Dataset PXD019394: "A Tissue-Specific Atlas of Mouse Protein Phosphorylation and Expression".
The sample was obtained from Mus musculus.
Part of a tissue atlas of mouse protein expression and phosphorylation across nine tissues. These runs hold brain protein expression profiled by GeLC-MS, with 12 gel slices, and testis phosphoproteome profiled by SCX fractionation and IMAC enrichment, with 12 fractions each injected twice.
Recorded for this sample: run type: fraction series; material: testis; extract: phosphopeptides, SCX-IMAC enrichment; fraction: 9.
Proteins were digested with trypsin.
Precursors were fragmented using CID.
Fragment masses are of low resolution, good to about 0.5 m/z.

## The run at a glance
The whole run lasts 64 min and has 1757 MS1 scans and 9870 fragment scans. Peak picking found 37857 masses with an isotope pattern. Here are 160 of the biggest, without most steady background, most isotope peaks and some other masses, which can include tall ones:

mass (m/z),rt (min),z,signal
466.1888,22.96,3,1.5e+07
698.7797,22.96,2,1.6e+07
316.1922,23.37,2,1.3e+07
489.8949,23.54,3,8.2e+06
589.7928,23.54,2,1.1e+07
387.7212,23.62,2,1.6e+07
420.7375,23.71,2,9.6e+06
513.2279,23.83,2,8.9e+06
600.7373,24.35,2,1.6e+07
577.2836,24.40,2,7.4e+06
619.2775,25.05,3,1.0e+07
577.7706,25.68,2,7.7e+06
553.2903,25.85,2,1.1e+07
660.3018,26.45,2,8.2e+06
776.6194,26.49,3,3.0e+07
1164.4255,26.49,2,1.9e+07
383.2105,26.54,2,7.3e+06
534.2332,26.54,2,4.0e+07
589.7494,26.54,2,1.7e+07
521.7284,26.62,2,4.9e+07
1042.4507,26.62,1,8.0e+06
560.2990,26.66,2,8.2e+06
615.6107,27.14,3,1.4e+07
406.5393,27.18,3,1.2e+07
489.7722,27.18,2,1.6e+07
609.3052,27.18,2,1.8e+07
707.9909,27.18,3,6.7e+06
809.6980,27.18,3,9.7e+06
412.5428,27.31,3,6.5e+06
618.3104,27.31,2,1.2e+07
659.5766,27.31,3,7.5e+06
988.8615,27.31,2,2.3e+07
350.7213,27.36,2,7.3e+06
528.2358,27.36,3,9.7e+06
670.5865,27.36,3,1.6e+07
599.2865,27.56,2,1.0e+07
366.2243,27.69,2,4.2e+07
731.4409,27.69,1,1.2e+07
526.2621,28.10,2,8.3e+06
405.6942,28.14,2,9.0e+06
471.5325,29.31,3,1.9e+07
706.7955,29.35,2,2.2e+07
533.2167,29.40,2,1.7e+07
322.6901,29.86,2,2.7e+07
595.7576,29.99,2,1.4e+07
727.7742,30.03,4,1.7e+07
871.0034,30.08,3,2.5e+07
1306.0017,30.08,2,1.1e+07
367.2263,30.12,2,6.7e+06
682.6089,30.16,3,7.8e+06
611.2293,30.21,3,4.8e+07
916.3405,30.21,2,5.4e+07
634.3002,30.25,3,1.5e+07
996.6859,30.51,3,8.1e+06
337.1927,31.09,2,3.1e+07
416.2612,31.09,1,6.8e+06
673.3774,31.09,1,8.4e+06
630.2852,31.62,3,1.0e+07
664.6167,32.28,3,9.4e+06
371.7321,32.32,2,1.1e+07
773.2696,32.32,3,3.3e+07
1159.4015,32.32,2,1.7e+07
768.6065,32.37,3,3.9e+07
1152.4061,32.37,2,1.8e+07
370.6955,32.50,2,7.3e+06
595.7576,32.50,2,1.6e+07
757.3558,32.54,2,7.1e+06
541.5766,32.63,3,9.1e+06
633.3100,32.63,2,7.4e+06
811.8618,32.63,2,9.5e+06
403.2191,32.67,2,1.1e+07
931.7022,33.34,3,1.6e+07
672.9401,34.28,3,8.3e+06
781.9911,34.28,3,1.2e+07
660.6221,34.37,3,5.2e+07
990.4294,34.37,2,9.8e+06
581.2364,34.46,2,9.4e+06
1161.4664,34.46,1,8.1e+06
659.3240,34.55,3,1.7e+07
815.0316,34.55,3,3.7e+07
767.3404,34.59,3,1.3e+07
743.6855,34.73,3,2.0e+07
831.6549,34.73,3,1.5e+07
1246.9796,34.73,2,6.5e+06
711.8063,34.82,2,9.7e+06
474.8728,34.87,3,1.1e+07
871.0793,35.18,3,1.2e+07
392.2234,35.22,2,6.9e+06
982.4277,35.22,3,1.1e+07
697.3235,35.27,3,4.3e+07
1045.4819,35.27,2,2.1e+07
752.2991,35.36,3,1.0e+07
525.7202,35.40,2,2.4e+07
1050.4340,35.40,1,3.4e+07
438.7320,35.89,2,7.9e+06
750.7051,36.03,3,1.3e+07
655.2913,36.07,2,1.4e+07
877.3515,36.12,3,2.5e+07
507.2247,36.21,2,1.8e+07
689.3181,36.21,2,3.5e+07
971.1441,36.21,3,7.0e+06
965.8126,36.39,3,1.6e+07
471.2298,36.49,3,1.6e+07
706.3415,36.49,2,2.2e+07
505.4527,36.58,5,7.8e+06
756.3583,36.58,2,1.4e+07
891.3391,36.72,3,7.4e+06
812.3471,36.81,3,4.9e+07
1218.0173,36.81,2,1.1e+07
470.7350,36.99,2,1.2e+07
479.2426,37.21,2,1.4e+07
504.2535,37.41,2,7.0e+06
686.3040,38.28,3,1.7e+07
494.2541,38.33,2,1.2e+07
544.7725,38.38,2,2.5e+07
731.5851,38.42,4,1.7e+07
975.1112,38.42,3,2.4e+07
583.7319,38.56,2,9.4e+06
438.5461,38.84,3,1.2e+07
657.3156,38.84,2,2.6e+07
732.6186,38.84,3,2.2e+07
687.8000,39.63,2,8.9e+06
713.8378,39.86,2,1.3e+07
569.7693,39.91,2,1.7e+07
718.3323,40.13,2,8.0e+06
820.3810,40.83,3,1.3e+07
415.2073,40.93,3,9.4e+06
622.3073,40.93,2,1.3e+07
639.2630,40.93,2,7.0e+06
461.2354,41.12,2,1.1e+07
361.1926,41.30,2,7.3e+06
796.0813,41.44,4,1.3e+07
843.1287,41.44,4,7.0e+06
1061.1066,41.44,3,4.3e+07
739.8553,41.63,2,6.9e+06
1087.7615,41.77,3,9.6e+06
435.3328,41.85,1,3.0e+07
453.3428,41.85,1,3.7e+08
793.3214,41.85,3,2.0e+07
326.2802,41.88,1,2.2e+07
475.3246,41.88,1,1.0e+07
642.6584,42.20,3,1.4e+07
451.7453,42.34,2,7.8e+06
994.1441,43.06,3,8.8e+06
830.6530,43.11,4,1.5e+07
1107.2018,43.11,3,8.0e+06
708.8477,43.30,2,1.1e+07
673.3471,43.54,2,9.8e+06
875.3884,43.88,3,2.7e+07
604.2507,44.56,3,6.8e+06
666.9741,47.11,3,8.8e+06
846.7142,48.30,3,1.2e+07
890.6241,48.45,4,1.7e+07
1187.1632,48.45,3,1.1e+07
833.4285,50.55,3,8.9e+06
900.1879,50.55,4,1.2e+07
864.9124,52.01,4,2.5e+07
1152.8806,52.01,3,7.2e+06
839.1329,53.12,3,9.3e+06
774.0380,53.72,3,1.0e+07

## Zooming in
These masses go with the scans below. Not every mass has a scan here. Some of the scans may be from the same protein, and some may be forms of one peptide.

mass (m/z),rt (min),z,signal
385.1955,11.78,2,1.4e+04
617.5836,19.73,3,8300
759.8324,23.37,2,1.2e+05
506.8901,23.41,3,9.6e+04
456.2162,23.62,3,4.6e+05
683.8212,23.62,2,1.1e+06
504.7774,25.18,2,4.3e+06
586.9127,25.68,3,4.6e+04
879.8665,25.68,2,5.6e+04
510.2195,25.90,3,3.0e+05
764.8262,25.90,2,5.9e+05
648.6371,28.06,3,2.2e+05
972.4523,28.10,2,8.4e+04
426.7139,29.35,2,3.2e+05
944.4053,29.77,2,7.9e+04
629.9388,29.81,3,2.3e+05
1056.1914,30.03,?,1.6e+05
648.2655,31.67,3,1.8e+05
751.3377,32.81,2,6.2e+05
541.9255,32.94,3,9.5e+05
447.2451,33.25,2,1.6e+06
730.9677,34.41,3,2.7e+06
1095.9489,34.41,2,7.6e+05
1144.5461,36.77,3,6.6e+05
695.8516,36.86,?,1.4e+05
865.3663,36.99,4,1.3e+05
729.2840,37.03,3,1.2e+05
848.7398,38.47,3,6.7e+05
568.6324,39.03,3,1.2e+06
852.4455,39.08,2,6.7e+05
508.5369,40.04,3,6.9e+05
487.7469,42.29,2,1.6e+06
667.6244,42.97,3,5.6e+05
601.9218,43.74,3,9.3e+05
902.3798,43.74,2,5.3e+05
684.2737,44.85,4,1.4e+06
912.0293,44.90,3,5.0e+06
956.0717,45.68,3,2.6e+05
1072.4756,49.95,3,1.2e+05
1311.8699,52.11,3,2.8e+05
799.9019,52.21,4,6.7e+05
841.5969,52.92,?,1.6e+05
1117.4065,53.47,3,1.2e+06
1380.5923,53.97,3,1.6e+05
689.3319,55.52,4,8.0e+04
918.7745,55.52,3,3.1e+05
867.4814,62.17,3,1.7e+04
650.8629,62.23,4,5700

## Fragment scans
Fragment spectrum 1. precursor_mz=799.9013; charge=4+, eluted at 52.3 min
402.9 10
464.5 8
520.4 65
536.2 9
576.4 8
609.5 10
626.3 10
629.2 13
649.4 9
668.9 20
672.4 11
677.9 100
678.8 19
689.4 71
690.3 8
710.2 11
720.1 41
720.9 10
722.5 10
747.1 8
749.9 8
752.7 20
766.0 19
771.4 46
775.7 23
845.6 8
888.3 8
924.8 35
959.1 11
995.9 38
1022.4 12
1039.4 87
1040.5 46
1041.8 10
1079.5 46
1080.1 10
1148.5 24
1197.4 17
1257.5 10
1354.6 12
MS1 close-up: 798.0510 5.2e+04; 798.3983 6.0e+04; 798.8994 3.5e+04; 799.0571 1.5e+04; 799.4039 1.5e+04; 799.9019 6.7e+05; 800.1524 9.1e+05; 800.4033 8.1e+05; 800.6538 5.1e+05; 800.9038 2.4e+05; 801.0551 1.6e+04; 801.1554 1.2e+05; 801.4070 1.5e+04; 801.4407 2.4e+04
Identified fragments:
y9	1039.4
y9++	520.4
y9 13C	1040.5
b20++ or b21-H3PO4++	1079.5
b20+++ or b21-H3PO4+++	720.1
y27+++	995.9
y17++	924.8
y21++ or y22-H3PO4++	1148.5
prec-H3PO4++++	775.7
b21+++	752.7
y22++	1197.4
b17+++	629.2
y19+++	710.2
y18-H3PO4++	959.1
y18+++	672.4
b12-H3PO4++	626.3
b7++	402.9
y5	649.4
y4	536.2
y7	845.6
Best candidate: DPPRLPQPPALS(+79.97)PTSLHSADPPPVLTMER (80%)

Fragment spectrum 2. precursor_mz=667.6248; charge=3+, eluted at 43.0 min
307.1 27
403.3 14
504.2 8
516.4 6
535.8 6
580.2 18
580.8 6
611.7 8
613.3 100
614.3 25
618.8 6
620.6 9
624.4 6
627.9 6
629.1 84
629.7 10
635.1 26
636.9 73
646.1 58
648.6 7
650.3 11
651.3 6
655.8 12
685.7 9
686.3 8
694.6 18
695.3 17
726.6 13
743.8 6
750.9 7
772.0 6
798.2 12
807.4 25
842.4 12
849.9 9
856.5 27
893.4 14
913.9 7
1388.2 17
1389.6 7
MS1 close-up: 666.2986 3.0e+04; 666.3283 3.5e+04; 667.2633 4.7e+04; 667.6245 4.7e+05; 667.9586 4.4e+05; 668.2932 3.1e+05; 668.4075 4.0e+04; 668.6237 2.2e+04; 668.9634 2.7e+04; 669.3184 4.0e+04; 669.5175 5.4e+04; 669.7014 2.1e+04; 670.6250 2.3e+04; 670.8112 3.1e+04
Identified fragments:
y5 or y10++	613.3
b11-H2O++	629.1
b12-H3PO4++	646.1
b15++	856.5
prec-H3PO4+++	635.1
b15-H3PO4++	807.4
y3	403.3
y15++	893.4
y6	726.6
y14++	849.9
b9++	504.2
b16++	913.9
b14-H3PO4++	750.9
y4	516.4
Best candidate: SQSSHSYDDS(+79.97)TLPLIDR (55%); alternatively SQSSHSYDDST(+79.97)LPLIDR (25%); alternatively SQSS(+79.97)HSYDDSTLPLIDR (10%); alternatively SQSSHS(+79.97)YDDSTLPLIDR (5%)

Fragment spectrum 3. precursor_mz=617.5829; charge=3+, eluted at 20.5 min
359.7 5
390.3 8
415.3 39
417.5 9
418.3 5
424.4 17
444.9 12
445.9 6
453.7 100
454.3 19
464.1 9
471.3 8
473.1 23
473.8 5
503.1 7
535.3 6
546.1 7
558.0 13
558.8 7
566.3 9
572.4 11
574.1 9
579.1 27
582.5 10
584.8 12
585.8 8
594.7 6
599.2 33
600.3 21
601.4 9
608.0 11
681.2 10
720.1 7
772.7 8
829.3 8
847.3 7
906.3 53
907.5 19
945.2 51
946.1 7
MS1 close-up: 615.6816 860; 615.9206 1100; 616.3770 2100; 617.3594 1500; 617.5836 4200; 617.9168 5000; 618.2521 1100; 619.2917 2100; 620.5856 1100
Identified fragments:
y8++	453.7
y8	906.3
b9	945.2
b9++ or b10-H3PO4++	473.1
y8 13C	907.5
b9-H3PO4++	424.4
prec-H3PO4+++	584.8
y6	681.2
y10++	566.3
b9-H2O++	464.1
b15++	772.7
y3-H2O	390.3
b7	720.1
b9-H3PO4	847.3
b9 13C	946.1
b6-H2O	535.3
Best candidate: AEGHASS(+79.97)PQPQSEGTC(+57.02)K (80%); alternatively AEGHAS(+79.97)SPQPQSEGTC(+57.02)K (10%)

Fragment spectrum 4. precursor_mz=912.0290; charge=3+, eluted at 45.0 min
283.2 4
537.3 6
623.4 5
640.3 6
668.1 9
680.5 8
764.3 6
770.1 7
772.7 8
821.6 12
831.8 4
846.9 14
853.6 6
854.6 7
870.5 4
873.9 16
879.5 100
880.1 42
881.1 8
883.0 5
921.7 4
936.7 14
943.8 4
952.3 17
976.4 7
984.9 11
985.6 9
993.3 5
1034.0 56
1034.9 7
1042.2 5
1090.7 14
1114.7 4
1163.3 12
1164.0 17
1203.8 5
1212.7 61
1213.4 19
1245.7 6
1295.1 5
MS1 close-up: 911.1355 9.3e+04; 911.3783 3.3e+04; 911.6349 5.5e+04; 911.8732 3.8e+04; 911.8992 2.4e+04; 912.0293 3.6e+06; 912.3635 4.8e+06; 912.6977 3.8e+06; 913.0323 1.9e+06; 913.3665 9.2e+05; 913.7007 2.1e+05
Identified fragments:
prec-H3PO4+++	879.5
y19++	1212.7
y16++	1034.0
y19-H3PO4++	1164.0
y15++	952.3
y17++	1090.7
y13++	821.6
y16-H3PO4++	984.9
b5	668.1
y11++	680.5
y13-H3PO4++	772.7
b4-H2O	537.3
a5	640.3
b20-H3PO4++	1245.7
a2	283.2
Best candidate: FYDEIYFDS(+79.97)DS(+79.97)EDEDKTVTKK (25%); alternatively FYDEIYFDS(+79.97)DSEDEDKT(+79.97)VTKK (25%); alternatively FYDEIYFDS(+79.97)DSEDEDKTVT(+79.97)KK (15%); alternatively FYDEIYFDSDS(+79.97)EDEDKT(+79.97)VTKK (10%)

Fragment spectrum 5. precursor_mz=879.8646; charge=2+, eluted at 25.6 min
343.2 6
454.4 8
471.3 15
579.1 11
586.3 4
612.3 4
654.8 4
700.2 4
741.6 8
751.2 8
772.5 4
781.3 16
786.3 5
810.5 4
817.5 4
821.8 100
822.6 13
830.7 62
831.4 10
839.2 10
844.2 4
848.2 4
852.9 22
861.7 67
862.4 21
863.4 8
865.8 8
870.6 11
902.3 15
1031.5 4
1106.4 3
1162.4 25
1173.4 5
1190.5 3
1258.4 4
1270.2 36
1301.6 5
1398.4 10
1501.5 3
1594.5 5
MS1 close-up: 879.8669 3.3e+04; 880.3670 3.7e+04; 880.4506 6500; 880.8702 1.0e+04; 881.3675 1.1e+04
Identified fragments:
prec-H3PO4++	830.7
b11-H2O	1270.2
y10	1162.4
y8	902.3
y4	471.3
prec-H2O++	870.6
b5-H2O	579.1
b7-H2O	839.2
b12-H2O	1398.4
y13++	751.2
y4-NH3 or a4	454.4
y3	343.2
b10	1173.4
b14-H2O	1594.5
y5	586.3
y9	1031.5
a6	700.2
b11-H3PO4	1190.5
y13	1501.5
Best candidate: EKGS(+79.97)DMESTQDQPVK (99%)

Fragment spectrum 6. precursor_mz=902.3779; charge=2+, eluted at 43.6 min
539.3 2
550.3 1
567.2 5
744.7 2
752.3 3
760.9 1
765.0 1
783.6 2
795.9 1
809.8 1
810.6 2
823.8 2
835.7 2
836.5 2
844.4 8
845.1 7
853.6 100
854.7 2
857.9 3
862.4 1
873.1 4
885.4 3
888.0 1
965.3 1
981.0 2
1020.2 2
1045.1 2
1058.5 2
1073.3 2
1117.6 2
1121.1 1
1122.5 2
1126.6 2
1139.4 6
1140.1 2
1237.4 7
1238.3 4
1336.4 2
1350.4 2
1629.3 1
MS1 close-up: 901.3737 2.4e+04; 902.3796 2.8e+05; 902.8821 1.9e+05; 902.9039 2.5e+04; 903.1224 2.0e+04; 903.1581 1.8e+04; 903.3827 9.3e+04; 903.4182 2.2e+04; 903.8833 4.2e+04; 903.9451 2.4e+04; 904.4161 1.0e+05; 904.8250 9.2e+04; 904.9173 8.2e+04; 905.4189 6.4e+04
Identified fragments:
prec-H3PO4++	853.6
y9-H3PO4	1139.4
b5	567.2
y13-H2O++	857.9
a5	539.3
Best candidate: ANMHISES(+79.97)QQEFFR (85%); alternatively ANMHIS(+79.97)ESQQEFFR (15%)

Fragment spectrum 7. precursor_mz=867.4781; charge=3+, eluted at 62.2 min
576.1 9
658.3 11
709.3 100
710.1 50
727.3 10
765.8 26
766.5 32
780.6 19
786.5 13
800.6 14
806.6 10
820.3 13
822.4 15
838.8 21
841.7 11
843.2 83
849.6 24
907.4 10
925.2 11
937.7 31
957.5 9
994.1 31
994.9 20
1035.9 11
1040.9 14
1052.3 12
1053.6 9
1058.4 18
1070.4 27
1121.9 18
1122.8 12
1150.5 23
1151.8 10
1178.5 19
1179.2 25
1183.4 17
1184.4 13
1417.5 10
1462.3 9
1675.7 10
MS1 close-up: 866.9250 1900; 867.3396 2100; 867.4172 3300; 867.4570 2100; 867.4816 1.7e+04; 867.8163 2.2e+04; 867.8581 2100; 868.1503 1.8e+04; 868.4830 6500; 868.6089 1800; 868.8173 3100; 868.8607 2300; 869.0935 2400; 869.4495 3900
Identified fragments:
y13++	709.3
y17++	937.7
y18++	994.1
b9	1070.4
y14++	765.8
y21++	1179.2
y10	1150.5
b15++	838.8
y20++	1121.9
y19++	1058.4
b10	1183.4
y15++	822.4
b10 13C	1184.4
b9-H2O	1052.3
y8	925.2
y5	658.3
b6	727.3
b15	1675.7
y8-H2O	907.4
y13	1417.5
y9	1053.6
b8	957.5
Best candidate: LMIQQLETILPGLPQPVATIC(+57.02)HK (99%)

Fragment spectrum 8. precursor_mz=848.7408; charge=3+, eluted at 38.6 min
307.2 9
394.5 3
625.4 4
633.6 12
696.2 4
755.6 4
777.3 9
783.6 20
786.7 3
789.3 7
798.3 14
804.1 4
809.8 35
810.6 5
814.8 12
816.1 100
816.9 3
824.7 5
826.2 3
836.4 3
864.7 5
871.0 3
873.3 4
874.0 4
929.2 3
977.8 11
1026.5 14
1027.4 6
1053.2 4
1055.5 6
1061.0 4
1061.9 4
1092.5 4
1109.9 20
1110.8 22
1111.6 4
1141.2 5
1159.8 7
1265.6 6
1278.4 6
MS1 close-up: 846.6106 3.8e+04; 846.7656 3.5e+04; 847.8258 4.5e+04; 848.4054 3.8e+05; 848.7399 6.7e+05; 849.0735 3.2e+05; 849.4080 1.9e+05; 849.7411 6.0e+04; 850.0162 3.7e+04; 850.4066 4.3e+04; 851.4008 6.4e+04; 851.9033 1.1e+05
Identified fragments:
prec-H3PO4+++	816.1
y20-H3PO4++	1110.8
y19++	1109.9
y18++	1026.5
y7	798.3
y11++	633.6
y17++ or y18-H3PO4++	977.8
b3-H2O	307.2
y20++	1159.8
b11	1278.4
y11	1265.6
y9	1055.5
b15-H3PO4++	824.7
b13-H3PO4++	696.2
y19-H3PO4++	1061.0
Best candidate: KPVS(+79.97)PPS(+79.97)PKAEPIQEPPTC(+57.02)VPK isolated at M+1 (90%)

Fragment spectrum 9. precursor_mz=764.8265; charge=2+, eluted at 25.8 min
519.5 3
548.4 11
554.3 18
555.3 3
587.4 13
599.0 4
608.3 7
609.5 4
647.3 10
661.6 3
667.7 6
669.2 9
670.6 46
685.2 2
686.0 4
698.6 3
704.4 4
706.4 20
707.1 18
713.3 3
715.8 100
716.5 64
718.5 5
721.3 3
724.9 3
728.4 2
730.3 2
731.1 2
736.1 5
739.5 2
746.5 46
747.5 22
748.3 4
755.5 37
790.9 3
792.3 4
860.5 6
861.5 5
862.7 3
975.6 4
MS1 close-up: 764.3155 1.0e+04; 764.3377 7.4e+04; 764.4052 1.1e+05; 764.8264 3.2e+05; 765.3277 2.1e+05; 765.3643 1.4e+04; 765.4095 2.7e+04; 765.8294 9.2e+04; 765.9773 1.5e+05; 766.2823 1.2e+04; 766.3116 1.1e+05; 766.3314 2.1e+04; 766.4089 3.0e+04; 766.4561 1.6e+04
Identified fragments:
prec-H3PO4++	715.8
prec-H2O++	755.5
b4	554.3
y12-H3PO4++	587.4
y5	548.4
y6	647.3
b5	669.2
y9	860.5
y7	718.5
y10	975.6
b4 13C	555.3
b7-H3PO4	713.3
Best candidate: PC(+57.02)S(+79.97)EDAAAVSASKR (99%)

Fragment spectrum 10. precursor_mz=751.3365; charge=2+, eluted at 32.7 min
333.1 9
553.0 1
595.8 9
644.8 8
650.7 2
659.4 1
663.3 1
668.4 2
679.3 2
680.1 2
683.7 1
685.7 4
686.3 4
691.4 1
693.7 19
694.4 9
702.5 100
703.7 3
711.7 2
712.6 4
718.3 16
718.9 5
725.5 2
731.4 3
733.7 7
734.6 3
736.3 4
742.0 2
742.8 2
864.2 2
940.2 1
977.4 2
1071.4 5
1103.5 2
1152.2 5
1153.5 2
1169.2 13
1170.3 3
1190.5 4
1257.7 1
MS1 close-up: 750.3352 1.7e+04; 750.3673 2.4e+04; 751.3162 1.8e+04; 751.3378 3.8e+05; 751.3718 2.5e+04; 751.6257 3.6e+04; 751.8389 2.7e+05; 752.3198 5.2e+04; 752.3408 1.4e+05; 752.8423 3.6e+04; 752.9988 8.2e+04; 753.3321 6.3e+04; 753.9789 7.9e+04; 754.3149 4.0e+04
Identified fragments:
prec-H3PO4++	702.5
y6-H2O	718.3
b11	1169.2
y11-H3PO4++	595.8
y12++	694.4
y2	333.1
y11++	644.8
b11-H3PO4	1071.4
y6	736.3
y11-H3PO4	1190.5
b11 13C	1170.3
y10-H3PO4	1103.5
y8	977.4
b7-H3PO4	668.4
Best candidate: NVSGS(+79.97)LKNSSDWK (50%); alternatively NVS(+79.97)GSLKNSSDWK (45%)

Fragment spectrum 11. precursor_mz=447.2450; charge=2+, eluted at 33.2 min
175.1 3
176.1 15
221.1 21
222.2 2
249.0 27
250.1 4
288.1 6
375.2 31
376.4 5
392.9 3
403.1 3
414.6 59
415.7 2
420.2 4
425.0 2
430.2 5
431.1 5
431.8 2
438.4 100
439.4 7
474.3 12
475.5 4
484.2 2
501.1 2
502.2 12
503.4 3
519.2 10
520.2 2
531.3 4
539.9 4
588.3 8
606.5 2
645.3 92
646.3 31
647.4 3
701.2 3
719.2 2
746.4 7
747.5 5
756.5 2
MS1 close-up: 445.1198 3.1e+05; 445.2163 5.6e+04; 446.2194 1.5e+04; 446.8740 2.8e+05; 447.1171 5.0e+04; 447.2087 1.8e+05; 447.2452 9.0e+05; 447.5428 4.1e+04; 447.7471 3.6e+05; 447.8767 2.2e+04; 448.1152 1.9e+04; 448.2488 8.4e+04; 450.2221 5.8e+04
Identified fragments:
prec-H2O++	438.4
y6	645.3
y6 13C	646.3
b2	249.0
a2	221.1
y4	474.3
y7	746.4
b4	420.2
y5	531.3
y1	175.1
b4-NH3	403.1
Best candidate: FTNGSIVR (80%)

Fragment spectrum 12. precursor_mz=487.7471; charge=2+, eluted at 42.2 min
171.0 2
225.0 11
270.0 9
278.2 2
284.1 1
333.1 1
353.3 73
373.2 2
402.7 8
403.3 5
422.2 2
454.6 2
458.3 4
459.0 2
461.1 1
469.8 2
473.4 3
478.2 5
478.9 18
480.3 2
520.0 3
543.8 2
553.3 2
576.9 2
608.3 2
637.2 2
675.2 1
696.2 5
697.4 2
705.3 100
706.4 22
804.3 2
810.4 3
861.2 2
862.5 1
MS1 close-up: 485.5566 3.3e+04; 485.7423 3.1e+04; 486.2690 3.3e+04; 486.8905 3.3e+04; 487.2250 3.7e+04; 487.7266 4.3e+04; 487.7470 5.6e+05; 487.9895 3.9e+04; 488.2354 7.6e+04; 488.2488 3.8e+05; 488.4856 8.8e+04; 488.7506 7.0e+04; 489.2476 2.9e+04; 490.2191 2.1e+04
Identified fragments:
y5	705.3
y5++	353.3
y5 13C	706.4
prec-H2O++	478.9
b3	270.0
y6++	402.7
b2	171.0
y3	422.2
b5	553.3
Best candidate: IGVPWSC(+57.02)R (99%)

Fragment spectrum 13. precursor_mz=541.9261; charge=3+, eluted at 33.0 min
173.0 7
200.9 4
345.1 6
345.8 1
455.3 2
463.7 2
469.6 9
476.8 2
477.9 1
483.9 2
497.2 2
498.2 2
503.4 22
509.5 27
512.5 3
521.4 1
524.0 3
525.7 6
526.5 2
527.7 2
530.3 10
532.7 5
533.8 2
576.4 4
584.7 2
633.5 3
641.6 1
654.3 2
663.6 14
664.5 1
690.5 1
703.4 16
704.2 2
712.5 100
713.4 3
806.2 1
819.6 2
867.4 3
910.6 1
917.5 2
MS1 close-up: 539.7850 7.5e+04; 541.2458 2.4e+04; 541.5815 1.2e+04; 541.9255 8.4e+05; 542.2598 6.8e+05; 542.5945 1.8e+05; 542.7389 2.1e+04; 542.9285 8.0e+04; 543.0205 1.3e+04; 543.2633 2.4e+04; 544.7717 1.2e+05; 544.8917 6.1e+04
Identified fragments:
y13++	712.5
prec-H3PO4+++	509.5
y13-H2O++	703.4
y13-H3PO4++	663.6
y13-H2O+++ or y13-NH3+++	469.6
y9++	525.7
y10++	576.4
y11++	633.5
b5-H2O	455.3
Best candidate: TVGTNTPPS(+79.97)PGFGRR (75%); alternatively TVGTNT(+79.97)PPSPGFGRR (15%)

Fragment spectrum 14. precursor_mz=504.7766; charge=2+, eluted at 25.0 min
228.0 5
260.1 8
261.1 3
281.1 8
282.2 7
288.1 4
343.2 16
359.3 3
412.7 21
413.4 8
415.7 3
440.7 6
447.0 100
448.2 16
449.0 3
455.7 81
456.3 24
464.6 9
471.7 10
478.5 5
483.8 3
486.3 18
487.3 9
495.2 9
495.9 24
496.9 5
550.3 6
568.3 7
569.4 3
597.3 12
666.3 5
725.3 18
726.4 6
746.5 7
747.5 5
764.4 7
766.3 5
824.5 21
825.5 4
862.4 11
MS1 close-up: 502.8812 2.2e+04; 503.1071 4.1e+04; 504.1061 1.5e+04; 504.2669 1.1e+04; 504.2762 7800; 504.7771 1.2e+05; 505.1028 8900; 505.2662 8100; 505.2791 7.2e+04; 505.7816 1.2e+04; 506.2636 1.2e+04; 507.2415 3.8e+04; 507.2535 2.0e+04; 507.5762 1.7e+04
Identified fragments:
prec-H3PO4++	455.7
prec-H2O++	495.9
y7++	412.7
y7	824.5
y6	725.3
y3	343.2
y5	597.3
b8	862.4
b8-H3PO4	764.4
b6-H3PO4	568.3
b6	666.3
y7 13C	825.5
b6-H3PO4 13C	569.4
Best candidate: LAVKSS(+79.97)PVK (75%); alternatively LAVKS(+79.97)SPVK (25%)

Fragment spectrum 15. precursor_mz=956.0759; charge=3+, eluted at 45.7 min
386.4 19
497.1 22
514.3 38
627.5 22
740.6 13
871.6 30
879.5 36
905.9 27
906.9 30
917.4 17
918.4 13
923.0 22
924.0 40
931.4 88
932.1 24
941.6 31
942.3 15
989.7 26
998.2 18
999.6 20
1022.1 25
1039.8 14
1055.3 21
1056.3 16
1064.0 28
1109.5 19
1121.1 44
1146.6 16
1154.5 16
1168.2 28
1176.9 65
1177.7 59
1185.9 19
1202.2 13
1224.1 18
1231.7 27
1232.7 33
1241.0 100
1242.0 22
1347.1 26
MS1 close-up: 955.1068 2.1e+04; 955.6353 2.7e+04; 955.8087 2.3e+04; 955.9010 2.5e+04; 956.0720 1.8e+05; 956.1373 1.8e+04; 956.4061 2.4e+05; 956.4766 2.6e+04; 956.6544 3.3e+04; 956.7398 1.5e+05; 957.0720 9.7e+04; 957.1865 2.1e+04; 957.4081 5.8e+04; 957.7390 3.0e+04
Identified fragments:
b23++	1241.0
b22++	1176.9
y4	514.3
y16++	879.5
y7	871.6
b22-H2O++	1168.2
b20++	1064.0
b17++	905.9
y5	627.5
b10	1109.5
y3	386.4
y6	740.6
y22++	1202.2
Best candidate: DC(+57.02)MGDMDGRAPGGAC(+57.02)MQNAMLLQPNR (90%)

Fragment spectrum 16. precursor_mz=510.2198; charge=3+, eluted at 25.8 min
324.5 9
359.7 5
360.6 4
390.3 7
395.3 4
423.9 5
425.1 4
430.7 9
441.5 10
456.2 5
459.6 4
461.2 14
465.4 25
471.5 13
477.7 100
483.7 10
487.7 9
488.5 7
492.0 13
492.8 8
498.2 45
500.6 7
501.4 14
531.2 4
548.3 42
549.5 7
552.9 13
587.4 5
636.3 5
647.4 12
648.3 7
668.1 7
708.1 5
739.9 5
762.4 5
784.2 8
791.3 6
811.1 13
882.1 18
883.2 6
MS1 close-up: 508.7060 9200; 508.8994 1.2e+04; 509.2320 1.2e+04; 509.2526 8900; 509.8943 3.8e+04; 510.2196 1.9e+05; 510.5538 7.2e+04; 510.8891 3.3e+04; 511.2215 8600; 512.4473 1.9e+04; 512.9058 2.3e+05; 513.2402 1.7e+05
Identified fragments:
prec-H3PO4+++	477.7
y5	548.3
b8	882.1
y4	461.2
y11++	552.9
b7	811.1
y6	647.4
b8++	441.5
y9++	430.7
y6++	324.5
b8-H3PO4	784.2
y5 13C	549.5
y6 13C	648.3
y3	390.3
y12-H3PO4++	587.4
y7++	359.7
y12++	636.3
b4-H3PO4	456.2
y8++	395.3
y5-NH3	531.2
b3	425.1
Best candidate: PC(+57.02)S(+79.97)EDAAAVSASKR (99%)

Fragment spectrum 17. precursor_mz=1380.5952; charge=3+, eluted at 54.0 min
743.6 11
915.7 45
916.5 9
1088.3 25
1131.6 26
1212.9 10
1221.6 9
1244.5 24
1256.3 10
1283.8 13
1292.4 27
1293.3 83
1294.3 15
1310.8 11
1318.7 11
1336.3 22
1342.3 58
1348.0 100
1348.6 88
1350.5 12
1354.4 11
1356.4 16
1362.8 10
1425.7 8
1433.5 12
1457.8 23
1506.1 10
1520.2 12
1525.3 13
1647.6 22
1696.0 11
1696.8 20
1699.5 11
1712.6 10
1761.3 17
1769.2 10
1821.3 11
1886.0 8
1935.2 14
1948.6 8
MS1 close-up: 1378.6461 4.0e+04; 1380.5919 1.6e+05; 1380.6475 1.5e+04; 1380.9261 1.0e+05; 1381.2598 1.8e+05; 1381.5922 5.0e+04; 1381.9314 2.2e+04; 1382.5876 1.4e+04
Identified fragments:
prec-H3PO4+++	1348.0
y16++	915.7
y23++	1292.4
y20++	1131.6
y19++	1088.3
y22++	1244.5
y30++	1761.3
y25++	1433.5
y29++	1696.0
y6	743.6
y10	1221.6
Best candidate: IFDEIMGC(+57.02)FC(+57.02)DS(+79.97)PPQSPTFPESGHTSLYDEDKVPR isolated at M+1 (70%); alternatively IFDEIMGC(+57.02)FC(+57.02)DS(+79.97)PPQ(+0.98)SPTFPESGHTSLYDEDKVPR (20%)

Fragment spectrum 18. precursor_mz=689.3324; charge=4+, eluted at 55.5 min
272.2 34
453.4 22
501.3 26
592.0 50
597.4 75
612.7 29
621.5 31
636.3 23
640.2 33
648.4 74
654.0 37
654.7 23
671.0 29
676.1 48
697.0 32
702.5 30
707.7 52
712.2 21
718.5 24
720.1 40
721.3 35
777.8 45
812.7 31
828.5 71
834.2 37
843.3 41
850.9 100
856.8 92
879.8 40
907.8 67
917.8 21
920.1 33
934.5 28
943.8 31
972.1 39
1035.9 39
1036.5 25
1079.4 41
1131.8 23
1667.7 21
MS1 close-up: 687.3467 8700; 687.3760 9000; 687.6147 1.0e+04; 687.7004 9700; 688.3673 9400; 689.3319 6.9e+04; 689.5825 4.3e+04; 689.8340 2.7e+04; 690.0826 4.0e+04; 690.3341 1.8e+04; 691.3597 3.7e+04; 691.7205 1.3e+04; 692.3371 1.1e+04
Identified fragments:
y24+++	856.8
y5	597.4
b17++	907.8
b15++	777.8
y16++ or b16++	843.3
b21++	1079.4
b20++	1035.9
b19++	972.1
y2	272.2
b12++	621.5
b18++	943.8
y7 or y23-H2O+++	812.7
b18-H2O++	934.5
b14-H2O++	712.2
b16-H2O or y16-H2O	1667.7
Best candidate: VSDDTVMHLATAEALMEAGQSPDLPR (90%)

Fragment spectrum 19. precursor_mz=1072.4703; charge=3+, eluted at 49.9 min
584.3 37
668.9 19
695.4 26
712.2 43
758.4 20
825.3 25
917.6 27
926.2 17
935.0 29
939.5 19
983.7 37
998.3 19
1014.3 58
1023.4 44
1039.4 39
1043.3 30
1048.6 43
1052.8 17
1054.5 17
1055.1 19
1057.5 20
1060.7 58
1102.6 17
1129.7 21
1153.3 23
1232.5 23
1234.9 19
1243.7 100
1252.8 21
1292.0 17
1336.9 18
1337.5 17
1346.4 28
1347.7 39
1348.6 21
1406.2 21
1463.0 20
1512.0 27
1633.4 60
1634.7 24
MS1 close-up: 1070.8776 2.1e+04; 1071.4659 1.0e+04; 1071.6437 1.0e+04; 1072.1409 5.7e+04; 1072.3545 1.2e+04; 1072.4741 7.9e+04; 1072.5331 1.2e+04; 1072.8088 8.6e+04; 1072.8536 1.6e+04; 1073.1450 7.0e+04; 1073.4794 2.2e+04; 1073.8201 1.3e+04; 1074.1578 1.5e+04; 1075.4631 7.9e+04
Identified fragments:
y12	1633.4
y5	712.2
y22-H2O++	1347.7
y4	584.3
b16++	935.0
y10	1346.4
b25-NH3++ or b25-H2O++	1512.0
y6	825.3
y19++	1153.3
y23++	1406.2
b19-H2O++	1129.7
b24++	1463.0
y7	939.5
b11-NH3	1337.5
y8	1102.6
y21++	1292.0
Best candidate: QQFVEYDKNSDGAVTWDEYNIQMYDR isolated at M+1 (45%); alternatively QQ(+0.98)FVEYDKNSDGAVTWDEYNIQMYDR (20%); alternatively Q(+0.98)QFVEYDKNSDGAVTWDEYNIQMYDR (15%)

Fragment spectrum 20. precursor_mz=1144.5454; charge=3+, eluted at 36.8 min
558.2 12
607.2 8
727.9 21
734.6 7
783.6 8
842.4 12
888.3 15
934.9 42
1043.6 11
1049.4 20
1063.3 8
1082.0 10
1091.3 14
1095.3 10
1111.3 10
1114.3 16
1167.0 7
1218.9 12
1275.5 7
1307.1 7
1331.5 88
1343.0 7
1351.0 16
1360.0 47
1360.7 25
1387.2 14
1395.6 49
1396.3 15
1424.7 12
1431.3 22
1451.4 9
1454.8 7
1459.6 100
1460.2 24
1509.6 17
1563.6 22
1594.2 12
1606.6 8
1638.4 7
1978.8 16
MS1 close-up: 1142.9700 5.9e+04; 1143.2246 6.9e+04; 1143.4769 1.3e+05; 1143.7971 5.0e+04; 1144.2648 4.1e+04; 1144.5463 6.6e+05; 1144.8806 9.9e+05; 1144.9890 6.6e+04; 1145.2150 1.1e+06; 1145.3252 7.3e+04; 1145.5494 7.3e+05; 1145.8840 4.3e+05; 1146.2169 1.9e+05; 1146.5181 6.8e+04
Identified fragments:
y33++	1459.6
y29++	1331.5
y31++	1395.6
y30++	1360.0
y32++	1431.3
y36+++	1049.4
y34++	1509.6
y29+++	888.3
y31-NH3++ or y31-H2O++	1387.2
b33++	1424.7
y9	842.4
b37++	1594.2
b31-H3PO4++	1275.5
Best candidate: GNDGAVGAAGPPGPTGPT(+79.97)GPPGFPGAVGAKGEAGPQGAR (50%); alternatively GNDGAVGAAGPPGPT(+79.97)GPTGPPGFPGAVGAKGEAGPQGAR (40%)

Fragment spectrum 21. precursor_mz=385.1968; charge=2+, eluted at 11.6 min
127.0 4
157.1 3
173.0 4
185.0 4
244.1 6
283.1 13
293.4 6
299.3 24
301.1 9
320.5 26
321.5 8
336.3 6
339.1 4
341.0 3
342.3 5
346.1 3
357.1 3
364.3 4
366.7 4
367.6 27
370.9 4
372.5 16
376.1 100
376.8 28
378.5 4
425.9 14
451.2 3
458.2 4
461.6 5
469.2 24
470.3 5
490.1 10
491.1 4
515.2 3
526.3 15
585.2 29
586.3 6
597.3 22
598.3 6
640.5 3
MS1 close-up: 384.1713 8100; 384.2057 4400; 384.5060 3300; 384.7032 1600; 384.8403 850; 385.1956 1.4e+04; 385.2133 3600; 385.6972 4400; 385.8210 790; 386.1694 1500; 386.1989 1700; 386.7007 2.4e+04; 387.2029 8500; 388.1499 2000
Identified fragments:
prec-H2O++	376.1
b6 or y5	469.2
y7++	299.3
y7	597.3
y6 or b7	526.3
b4-H2O or y3-H2O	283.1
y3 or b4	301.1
y7 13C	598.3
b2	173.0
Best candidate: GDAGPAGPK (99%)

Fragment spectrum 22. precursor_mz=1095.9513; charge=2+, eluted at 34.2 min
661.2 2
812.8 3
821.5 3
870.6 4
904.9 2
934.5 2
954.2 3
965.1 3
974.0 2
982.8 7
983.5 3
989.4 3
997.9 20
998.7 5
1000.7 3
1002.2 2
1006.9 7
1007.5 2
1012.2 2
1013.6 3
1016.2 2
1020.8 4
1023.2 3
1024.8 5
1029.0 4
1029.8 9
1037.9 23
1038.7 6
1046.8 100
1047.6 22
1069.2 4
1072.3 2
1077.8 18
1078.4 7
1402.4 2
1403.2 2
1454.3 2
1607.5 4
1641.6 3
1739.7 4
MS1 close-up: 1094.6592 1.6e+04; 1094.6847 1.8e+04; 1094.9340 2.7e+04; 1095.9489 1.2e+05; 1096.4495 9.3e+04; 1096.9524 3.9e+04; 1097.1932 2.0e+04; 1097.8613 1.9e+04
Identified fragments:
prec-H3PO4++	1046.8
y9-H2O	982.8
b8	1024.8
y15++	870.6
y16++	954.2
y9	1000.7
b8-NH3	1007.5
Best candidate: FHS(+79.97)PSTTWS(+79.97)PNKDAAQEK (85%)

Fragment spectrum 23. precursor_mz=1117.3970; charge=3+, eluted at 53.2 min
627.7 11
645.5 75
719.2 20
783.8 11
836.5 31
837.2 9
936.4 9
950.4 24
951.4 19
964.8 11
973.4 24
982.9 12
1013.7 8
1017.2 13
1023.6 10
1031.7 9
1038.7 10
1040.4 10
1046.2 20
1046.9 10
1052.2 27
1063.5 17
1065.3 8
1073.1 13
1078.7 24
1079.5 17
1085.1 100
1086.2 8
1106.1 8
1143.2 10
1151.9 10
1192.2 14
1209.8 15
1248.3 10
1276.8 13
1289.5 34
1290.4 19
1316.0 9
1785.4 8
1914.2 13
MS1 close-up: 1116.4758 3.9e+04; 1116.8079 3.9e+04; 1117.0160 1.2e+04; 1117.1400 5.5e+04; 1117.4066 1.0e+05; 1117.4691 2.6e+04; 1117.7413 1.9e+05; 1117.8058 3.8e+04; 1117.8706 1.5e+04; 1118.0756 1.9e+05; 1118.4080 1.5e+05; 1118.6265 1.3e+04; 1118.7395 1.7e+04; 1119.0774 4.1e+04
Identified fragments:
prec-H3PO4+++	1085.1
y11++	645.5
y11	1289.5
y7	836.5
b8-H3PO4	973.4
y8	950.4
y11 13C	1290.4
y9	1063.5
y13++	783.8
b19-H3PO4++	1151.9
b16++	1031.7
y17++	1013.7
b14	1785.4
Best candidate: WTS(+79.97)DEEDKS(+79.97)SDDDDEFPELNGPFC(+57.02)AER (25%); alternatively WTS(+79.97)DEEDKSS(+79.97)DDDDEFPELNGPFC(+57.02)AER (25%); alternatively WT(+79.97)SDEEDKS(+79.97)SDDDDEFPELNGPFC(+57.02)AER (10%); alternatively WT(+79.97)SDEEDKSS(+79.97)DDDDEFPELNGPFC(+57.02)AER (10%)

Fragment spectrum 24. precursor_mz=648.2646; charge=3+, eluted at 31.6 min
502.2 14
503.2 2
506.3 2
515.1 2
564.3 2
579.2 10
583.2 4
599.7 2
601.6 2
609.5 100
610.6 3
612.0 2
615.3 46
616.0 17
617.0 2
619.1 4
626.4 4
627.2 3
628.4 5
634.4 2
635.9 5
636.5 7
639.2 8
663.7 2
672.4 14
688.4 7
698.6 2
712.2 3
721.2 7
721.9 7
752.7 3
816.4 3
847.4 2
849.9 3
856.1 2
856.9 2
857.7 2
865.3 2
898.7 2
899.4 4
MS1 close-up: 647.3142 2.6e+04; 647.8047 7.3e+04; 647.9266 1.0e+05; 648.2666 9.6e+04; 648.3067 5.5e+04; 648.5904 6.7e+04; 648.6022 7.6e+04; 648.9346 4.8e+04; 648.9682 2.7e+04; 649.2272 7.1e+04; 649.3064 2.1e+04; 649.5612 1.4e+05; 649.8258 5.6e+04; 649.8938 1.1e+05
Identified fragments:
prec-H3PO4+++	615.3
y4	502.2
b12-H3PO4++	672.4
b11-H3PO4++	579.2
y5	688.4
b11++	628.4
b15-H3PO4++	849.9
y4 13C	503.2
Best candidate: GRTASDS(+79.97)DEQQWPEEK (40%); alternatively GRTAS(+79.97)DSDEQQWPEEK (35%); alternatively GRT(+79.97)ASDSDEQQWPEEK (15%)

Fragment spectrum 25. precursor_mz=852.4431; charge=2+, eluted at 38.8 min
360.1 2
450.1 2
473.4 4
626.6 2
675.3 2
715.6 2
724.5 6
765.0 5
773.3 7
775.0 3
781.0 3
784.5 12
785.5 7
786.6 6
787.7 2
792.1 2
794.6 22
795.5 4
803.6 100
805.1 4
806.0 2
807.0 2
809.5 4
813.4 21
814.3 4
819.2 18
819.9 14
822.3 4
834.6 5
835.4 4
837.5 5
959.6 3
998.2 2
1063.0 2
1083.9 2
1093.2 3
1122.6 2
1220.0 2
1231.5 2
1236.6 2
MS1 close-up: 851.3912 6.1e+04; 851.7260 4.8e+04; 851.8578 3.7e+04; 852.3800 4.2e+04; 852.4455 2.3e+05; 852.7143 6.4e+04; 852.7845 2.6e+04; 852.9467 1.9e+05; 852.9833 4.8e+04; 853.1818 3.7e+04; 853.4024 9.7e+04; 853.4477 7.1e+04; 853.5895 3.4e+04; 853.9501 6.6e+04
Identified fragments:
prec-H3PO4++	803.6
y7	784.5
y14++	773.3
y7 13C	785.5
y14-H3PO4++	724.5
b9-H3PO4	822.3
y4	473.4
y11	1236.6
b12	1231.5
Best candidate: SAPVINNGS(+79.97)PTILGKR (98%)

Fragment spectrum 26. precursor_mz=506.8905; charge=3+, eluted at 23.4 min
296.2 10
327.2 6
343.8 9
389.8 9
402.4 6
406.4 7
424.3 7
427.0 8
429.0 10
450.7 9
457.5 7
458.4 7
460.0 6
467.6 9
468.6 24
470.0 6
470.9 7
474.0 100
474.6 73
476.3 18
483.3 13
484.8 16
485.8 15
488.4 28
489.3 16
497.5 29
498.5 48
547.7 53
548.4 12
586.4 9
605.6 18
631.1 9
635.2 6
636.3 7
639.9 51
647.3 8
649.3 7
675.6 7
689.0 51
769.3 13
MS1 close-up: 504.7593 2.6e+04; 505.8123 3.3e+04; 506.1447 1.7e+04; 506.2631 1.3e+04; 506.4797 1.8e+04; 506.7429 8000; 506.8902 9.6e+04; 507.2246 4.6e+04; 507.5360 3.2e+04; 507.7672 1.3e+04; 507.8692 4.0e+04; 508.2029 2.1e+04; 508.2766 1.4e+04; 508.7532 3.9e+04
Identified fragments:
prec-H3PO4+++	474.0
y10++	547.7
y12-H3PO4++	639.9
y12++	689.0
y11++	605.6
y13+++	483.3
b9++	467.6
y5	586.4
b5-H3PO4	424.3
b6	636.3
y13-H3PO4++	675.6
b7-H3PO4	635.2
b4-H3PO4	327.2
Best candidate: AAS(+79.97)DPNPAEPARDK (99%)

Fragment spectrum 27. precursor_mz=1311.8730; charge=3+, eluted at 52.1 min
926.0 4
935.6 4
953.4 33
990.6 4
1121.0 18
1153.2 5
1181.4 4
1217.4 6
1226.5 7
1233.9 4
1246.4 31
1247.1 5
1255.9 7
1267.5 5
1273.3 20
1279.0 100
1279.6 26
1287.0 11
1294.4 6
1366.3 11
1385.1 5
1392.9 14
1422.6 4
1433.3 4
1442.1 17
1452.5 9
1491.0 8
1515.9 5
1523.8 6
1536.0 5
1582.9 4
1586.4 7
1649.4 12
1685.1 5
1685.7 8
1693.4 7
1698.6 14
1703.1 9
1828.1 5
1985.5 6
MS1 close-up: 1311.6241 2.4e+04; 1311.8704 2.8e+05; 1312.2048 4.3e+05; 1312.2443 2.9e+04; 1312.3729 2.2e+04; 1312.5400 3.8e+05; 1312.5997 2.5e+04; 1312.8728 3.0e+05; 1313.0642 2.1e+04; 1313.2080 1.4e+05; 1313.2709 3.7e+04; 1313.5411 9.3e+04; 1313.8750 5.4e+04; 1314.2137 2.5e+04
Identified fragments:
prec-H3PO4+++	1279.0
y9	953.4
b19++	1121.0
b25-H3PO4++	1442.1
y29-H3PO4++	1649.4
y25++	1452.5
b25++	1491.0
y15	1693.4
b11	1217.4
y22++	1294.4
b17	1985.5
y20++	1153.2
y30-H3PO4++	1685.1
b27++	1582.9
b24++	1433.3
y17-H3PO4++	926.0
y18-H3PO4++	990.6
y11	1181.4
Best candidate: HSLEAGYIC(+57.02)DAES(+79.97)DLDERVS(+79.97)DDDLDPSFTVSTSK (50%); alternatively HSLEAGY(+79.97)IC(+57.02)DAESDLDERVS(+79.97)DDDLDPSFTVSTSK (25%); alternatively HS(+79.97)LEAGYIC(+57.02)DAESDLDERVS(+79.97)DDDLDPSFTVSTSK (10%)

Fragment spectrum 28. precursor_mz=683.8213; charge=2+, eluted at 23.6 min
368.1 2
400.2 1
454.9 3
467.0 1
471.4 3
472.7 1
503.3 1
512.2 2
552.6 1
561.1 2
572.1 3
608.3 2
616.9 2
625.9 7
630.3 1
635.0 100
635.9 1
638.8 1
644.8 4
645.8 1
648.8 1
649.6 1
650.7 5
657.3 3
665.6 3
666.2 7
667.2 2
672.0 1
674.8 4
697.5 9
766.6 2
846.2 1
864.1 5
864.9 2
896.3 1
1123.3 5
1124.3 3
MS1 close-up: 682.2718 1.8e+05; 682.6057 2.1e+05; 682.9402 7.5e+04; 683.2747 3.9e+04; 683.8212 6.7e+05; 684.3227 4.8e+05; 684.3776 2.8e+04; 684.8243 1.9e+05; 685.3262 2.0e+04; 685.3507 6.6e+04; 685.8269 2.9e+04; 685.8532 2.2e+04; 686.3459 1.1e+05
Identified fragments:
prec-H3PO4++	635.0
y6	697.5
b11	1123.3
prec-H2O++	674.8
b7-H3PO4	572.1
y4	471.4
b11 13C	1124.3
y7-H3PO4	766.6
Best candidate: SSASAVS(+79.97)PEARPK (99%)

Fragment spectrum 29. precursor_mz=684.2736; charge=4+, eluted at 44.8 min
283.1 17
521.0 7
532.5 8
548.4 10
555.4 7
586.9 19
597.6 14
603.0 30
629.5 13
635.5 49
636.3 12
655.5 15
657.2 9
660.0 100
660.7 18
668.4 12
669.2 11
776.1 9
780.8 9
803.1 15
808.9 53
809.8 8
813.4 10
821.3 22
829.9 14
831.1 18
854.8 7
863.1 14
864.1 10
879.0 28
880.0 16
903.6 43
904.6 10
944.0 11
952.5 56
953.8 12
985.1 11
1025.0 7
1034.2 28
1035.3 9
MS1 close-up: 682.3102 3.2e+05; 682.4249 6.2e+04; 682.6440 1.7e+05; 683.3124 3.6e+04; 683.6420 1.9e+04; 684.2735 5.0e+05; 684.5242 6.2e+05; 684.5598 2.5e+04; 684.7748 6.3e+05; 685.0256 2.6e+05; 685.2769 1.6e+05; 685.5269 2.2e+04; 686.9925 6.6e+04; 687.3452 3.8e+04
Identified fragments:
prec-H3PO4++++	660.0
y15++	952.5
y19+++	808.9
y15+++	635.5
y15-H3PO4++	903.6
y16++	1034.2
y14++	879.0
y13++	821.3
a2	283.1
y14-H3PO4++	829.9
b5	668.4
y16-H3PO4++	985.1
b6-H2O	813.4
y9++	532.5
b4	555.4
y16-H2O++	1025.0
Best candidate: FYDEIYFDS(+79.97)DS(+79.97)EDEDKTVTKK (35%); alternatively FYDEIYFDSDS(+79.97)EDEDKT(+79.97)VTKK (20%); alternatively FYDEIYFDS(+79.97)DSEDEDKT(+79.97)VTKK (15%); alternatively FYDEIYFDSDS(+79.97)EDEDKTVT(+79.97)KK (10%)

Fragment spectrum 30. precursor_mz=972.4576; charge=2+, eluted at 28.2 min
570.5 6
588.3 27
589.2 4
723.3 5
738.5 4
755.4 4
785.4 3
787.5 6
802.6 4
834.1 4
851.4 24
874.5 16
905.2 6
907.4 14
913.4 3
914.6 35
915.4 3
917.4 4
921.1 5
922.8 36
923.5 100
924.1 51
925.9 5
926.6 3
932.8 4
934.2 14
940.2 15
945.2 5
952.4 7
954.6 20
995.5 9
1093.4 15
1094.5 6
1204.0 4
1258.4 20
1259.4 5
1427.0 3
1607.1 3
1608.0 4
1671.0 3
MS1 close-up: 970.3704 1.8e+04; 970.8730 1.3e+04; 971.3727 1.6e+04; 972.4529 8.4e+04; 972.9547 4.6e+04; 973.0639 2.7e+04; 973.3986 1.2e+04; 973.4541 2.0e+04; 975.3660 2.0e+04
Identified fragments:
prec-H3PO4++	923.5
y6	588.3
b7	851.4
y10	1093.4
y10-H3PO4	995.5
y6-H2O	570.5
y14++	787.5
y10 13C	1094.5
b6	723.3
y7	755.4
y6 13C	589.2
y15-H3PO4++	802.6
Best candidate: LEQHSQQPQLS(+79.97)PATSGR (85%)

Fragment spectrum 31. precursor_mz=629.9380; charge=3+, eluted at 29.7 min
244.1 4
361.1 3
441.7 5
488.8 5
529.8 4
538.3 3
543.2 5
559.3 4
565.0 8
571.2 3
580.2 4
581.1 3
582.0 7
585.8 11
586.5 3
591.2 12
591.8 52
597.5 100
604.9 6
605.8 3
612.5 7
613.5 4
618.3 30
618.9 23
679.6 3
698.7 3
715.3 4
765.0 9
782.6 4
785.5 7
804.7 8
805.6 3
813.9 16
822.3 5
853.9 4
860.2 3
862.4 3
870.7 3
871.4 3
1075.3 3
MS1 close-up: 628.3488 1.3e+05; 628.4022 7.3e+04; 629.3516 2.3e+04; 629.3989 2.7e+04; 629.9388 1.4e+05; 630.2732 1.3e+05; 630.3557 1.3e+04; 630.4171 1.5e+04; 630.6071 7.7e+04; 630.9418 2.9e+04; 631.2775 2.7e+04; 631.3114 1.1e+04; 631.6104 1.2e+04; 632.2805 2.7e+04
Identified fragments:
prec-H3PO4+++	597.5
y5	618.3
y14++	813.9
y14-H3PO4++	765.0
y13++	785.5
y10++	604.9
y7++	441.7
b2-H2O	244.1
b10-H3PO4++	538.3
b10-H3PO4	1075.3
Best candidate: FNGGHS(+79.97)PTQS(+79.97)PEKTLK (95%)

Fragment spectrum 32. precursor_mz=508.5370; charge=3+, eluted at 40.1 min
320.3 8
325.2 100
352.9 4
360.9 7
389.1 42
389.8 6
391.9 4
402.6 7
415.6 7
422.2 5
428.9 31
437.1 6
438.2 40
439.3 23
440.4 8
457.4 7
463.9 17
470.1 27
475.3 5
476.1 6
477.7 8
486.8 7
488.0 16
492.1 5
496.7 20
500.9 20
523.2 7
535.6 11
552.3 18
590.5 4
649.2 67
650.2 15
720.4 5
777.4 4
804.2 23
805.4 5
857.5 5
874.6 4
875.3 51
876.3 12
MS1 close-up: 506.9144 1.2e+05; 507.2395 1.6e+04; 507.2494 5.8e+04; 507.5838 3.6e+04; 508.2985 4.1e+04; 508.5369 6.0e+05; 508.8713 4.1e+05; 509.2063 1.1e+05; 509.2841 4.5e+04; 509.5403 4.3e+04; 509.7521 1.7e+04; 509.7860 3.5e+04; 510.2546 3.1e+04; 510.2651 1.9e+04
Identified fragments:
y5++	325.2
y5	649.2
b7	875.3
b7-H3PO4++	389.1
b7++	438.2
b6	804.2
y4	552.3
y5 13C	650.2
b7 13C	876.3
b9-H2O++ or b9-NH3++	535.6
b2	320.3
b6++	402.6
b8++	486.8
y6	720.4
b6 13C	805.4
b7-H3PO4	777.4
Best candidate: RYT(+79.97)MGDAPDFDR (75%); alternatively RY(+79.97)TMGDAPDFDR (25%)

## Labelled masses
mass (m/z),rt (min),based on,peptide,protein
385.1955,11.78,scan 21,GDAGPAGPK,Col1a1
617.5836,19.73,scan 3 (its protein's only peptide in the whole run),AEGHASS(+79.97)PQPQSEGTC(+57.02)K (site uncertain),Jcad (rests on one peptide)
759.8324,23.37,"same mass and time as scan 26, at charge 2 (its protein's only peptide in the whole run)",AAS(+79.97)DPNPAEPARDK,Mettl22 (rests on one peptide)
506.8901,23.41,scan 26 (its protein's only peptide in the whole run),AAS(+79.97)DPNPAEPARDK,Mettl22 (rests on one peptide)
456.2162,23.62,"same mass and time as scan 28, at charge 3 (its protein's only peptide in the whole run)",SSASAVS(+79.97)PEARPK,Ezhip (rests on one peptide)
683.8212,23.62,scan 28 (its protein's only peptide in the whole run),SSASAVS(+79.97)PEARPK,Ezhip (rests on one peptide)
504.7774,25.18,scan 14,LAVKSS(+79.97)PVK (site uncertain),Lig3
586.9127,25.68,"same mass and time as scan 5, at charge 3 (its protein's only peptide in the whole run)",EKGS(+79.97)DMESTQDQPVK,Nmt1 (rests on one peptide)
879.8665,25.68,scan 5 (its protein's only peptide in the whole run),EKGS(+79.97)DMESTQDQPVK,Nmt1 (rests on one peptide)
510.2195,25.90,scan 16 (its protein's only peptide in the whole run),PC(+57.02)S(+79.97)EDAAAVSASKR,Dut (rests on one peptide)
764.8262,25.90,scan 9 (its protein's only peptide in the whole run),PC(+57.02)S(+79.97)EDAAAVSASKR,Dut (rests on one peptide)
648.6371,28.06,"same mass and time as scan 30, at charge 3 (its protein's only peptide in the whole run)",LEQHSQQPQLS(+79.97)PATSGR,Tor1aip1 (rests on one peptide)
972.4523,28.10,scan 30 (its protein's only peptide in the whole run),LEQHSQQPQLS(+79.97)PATSGR,Tor1aip1 (rests on one peptide)
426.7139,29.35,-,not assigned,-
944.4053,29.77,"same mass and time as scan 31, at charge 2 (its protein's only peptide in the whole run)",FNGGHS(+79.97)PTQS(+79.97)PEKTLK,Cd2ap (rests on one peptide)
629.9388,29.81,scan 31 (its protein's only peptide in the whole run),FNGGHS(+79.97)PTQS(+79.97)PEKTLK,Cd2ap (rests on one peptide)
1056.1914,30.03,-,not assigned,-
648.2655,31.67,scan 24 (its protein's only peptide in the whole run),GRTASDS(+79.97)DEQQWPEEK (site uncertain),Pds5b (rests on one peptide)
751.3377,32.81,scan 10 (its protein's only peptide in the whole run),NVSGS(+79.97)LKNSSDWK (site uncertain),Stk4 (rests on one peptide)
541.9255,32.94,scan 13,TVGTNTPPS(+79.97)PGFGRR (site uncertain),Tns1
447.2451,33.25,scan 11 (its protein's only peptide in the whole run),FTNGSIVR (uncertain),"Ccdc168, if the peptide is right (rests on one peptide)"
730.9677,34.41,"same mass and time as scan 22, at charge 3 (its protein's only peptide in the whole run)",FHS(+79.97)PSTTWS(+79.97)PNKDAAQEK,Scaf11 (rests on one peptide)
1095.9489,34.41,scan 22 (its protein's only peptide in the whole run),FHS(+79.97)PSTTWS(+79.97)PNKDAAQEK,Scaf11 (rests on one peptide)
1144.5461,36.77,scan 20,GNDGAVGAAGPPGPTGPT(+79.97)GPPGFPGAVGAKGEAGPQGAR (site uncertain),Col1a1
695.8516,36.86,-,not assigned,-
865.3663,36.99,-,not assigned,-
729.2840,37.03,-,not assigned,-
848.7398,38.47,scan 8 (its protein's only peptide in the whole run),KPVS(+79.97)PPS(+79.97)PKAEPIQEPPTC(+57.02)VPK isolated at M+1,Fhod1 (rests on one peptide)
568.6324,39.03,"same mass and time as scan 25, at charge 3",SAPVINNGS(+79.97)PTILGKR,Mta1
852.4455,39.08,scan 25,SAPVINNGS(+79.97)PTILGKR,Mta1
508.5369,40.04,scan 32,RYT(+79.97)MGDAPDFDR (site uncertain),Gstm1
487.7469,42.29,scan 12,IGVPWSC(+57.02)R,Rnls
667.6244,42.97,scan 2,SQSSHSYDDS(+79.97)TLPLIDR (site uncertain),Ctnnd1
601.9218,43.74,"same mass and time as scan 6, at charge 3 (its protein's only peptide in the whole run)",ANMHISES(+79.97)QQEFFR (site uncertain),Uncharacterized protein C1orf21 homolog (Q8K207) (rests on one peptide)
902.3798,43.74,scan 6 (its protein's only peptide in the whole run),ANMHISES(+79.97)QQEFFR (site uncertain),Uncharacterized protein C1orf21 homolog (Q8K207) (rests on one peptide)
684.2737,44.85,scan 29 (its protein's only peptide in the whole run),FYDEIYFDS(+79.97)DS(+79.97)EDEDKTVTKK (only a guess),"Eapp, if the peptide is right (rests on one peptide)"
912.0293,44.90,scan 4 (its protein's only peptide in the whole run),FYDEIYFDS(+79.97)DS(+79.97)EDEDKTVTKK (only a guess),"Eapp, if the peptide is right (rests on one peptide)"
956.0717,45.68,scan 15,DC(+57.02)MGDMDGRAPGGAC(+57.02)MQNAMLLQPNR,Adprh
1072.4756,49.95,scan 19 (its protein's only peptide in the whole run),QQFVEYDKNSDGAVTWDEYNIQMYDR isolated at M+1 (only a guess),"Rcn2, if the peptide is right (rests on one peptide)"
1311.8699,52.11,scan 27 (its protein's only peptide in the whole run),HSLEAGYIC(+57.02)DAES(+79.97)DLDERVS(+79.97)DDDLDPSFTVSTSK (site uncertain),Fbrs (rests on one peptide)
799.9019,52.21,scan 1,DPPRLPQPPALS(+79.97)PTSLHSADPPPVLTMER (uncertain),"Piwil2, if the peptide is right"
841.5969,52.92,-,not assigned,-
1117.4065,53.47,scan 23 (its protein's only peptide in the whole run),WTS(+79.97)DEEDKS(+79.97)SDDDDEFPELNGPFC(+57.02)AER (only a guess),"Lrrc46, if the peptide is right (rests on one peptide)"
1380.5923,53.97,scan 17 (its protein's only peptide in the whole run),IFDEIMGC(+57.02)FC(+57.02)DS(+79.97)PPQSPTFPESGHTSLYDEDKVPR isolated at M+1 (uncertain),Acaca (rests on one peptide)
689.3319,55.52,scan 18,VSDDTVMHLATAEALMEAGQSPDLPR,Adprh
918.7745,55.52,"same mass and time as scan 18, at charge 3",VSDDTVMHLATAEALMEAGQSPDLPR,Adprh
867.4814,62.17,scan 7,LMIQQLETILPGLPQPVATIC(+57.02)HK,Rnls
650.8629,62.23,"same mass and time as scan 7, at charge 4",LMIQQLETILPGLPQPVATIC(+57.02)HK,Rnls

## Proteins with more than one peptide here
- Scans 7 and 12: 2 peptides of Renalase (Rnls, A7RDN6). These scans cover residues 206-213 and 265-287 of its 342 residues.
- Scans 15 and 18: 2 peptides of ADP-ribosylhydrolase ARH1 (Adprh, P54923). These scans cover residues 58-83 and 94-119 of its 362 residues.
- Scans 20 and 21: 2 peptides of Collagen alpha-1(I) chain (Col1a1, P11087). These scans cover residues 267-275 and 312-350 of its 1453 residues.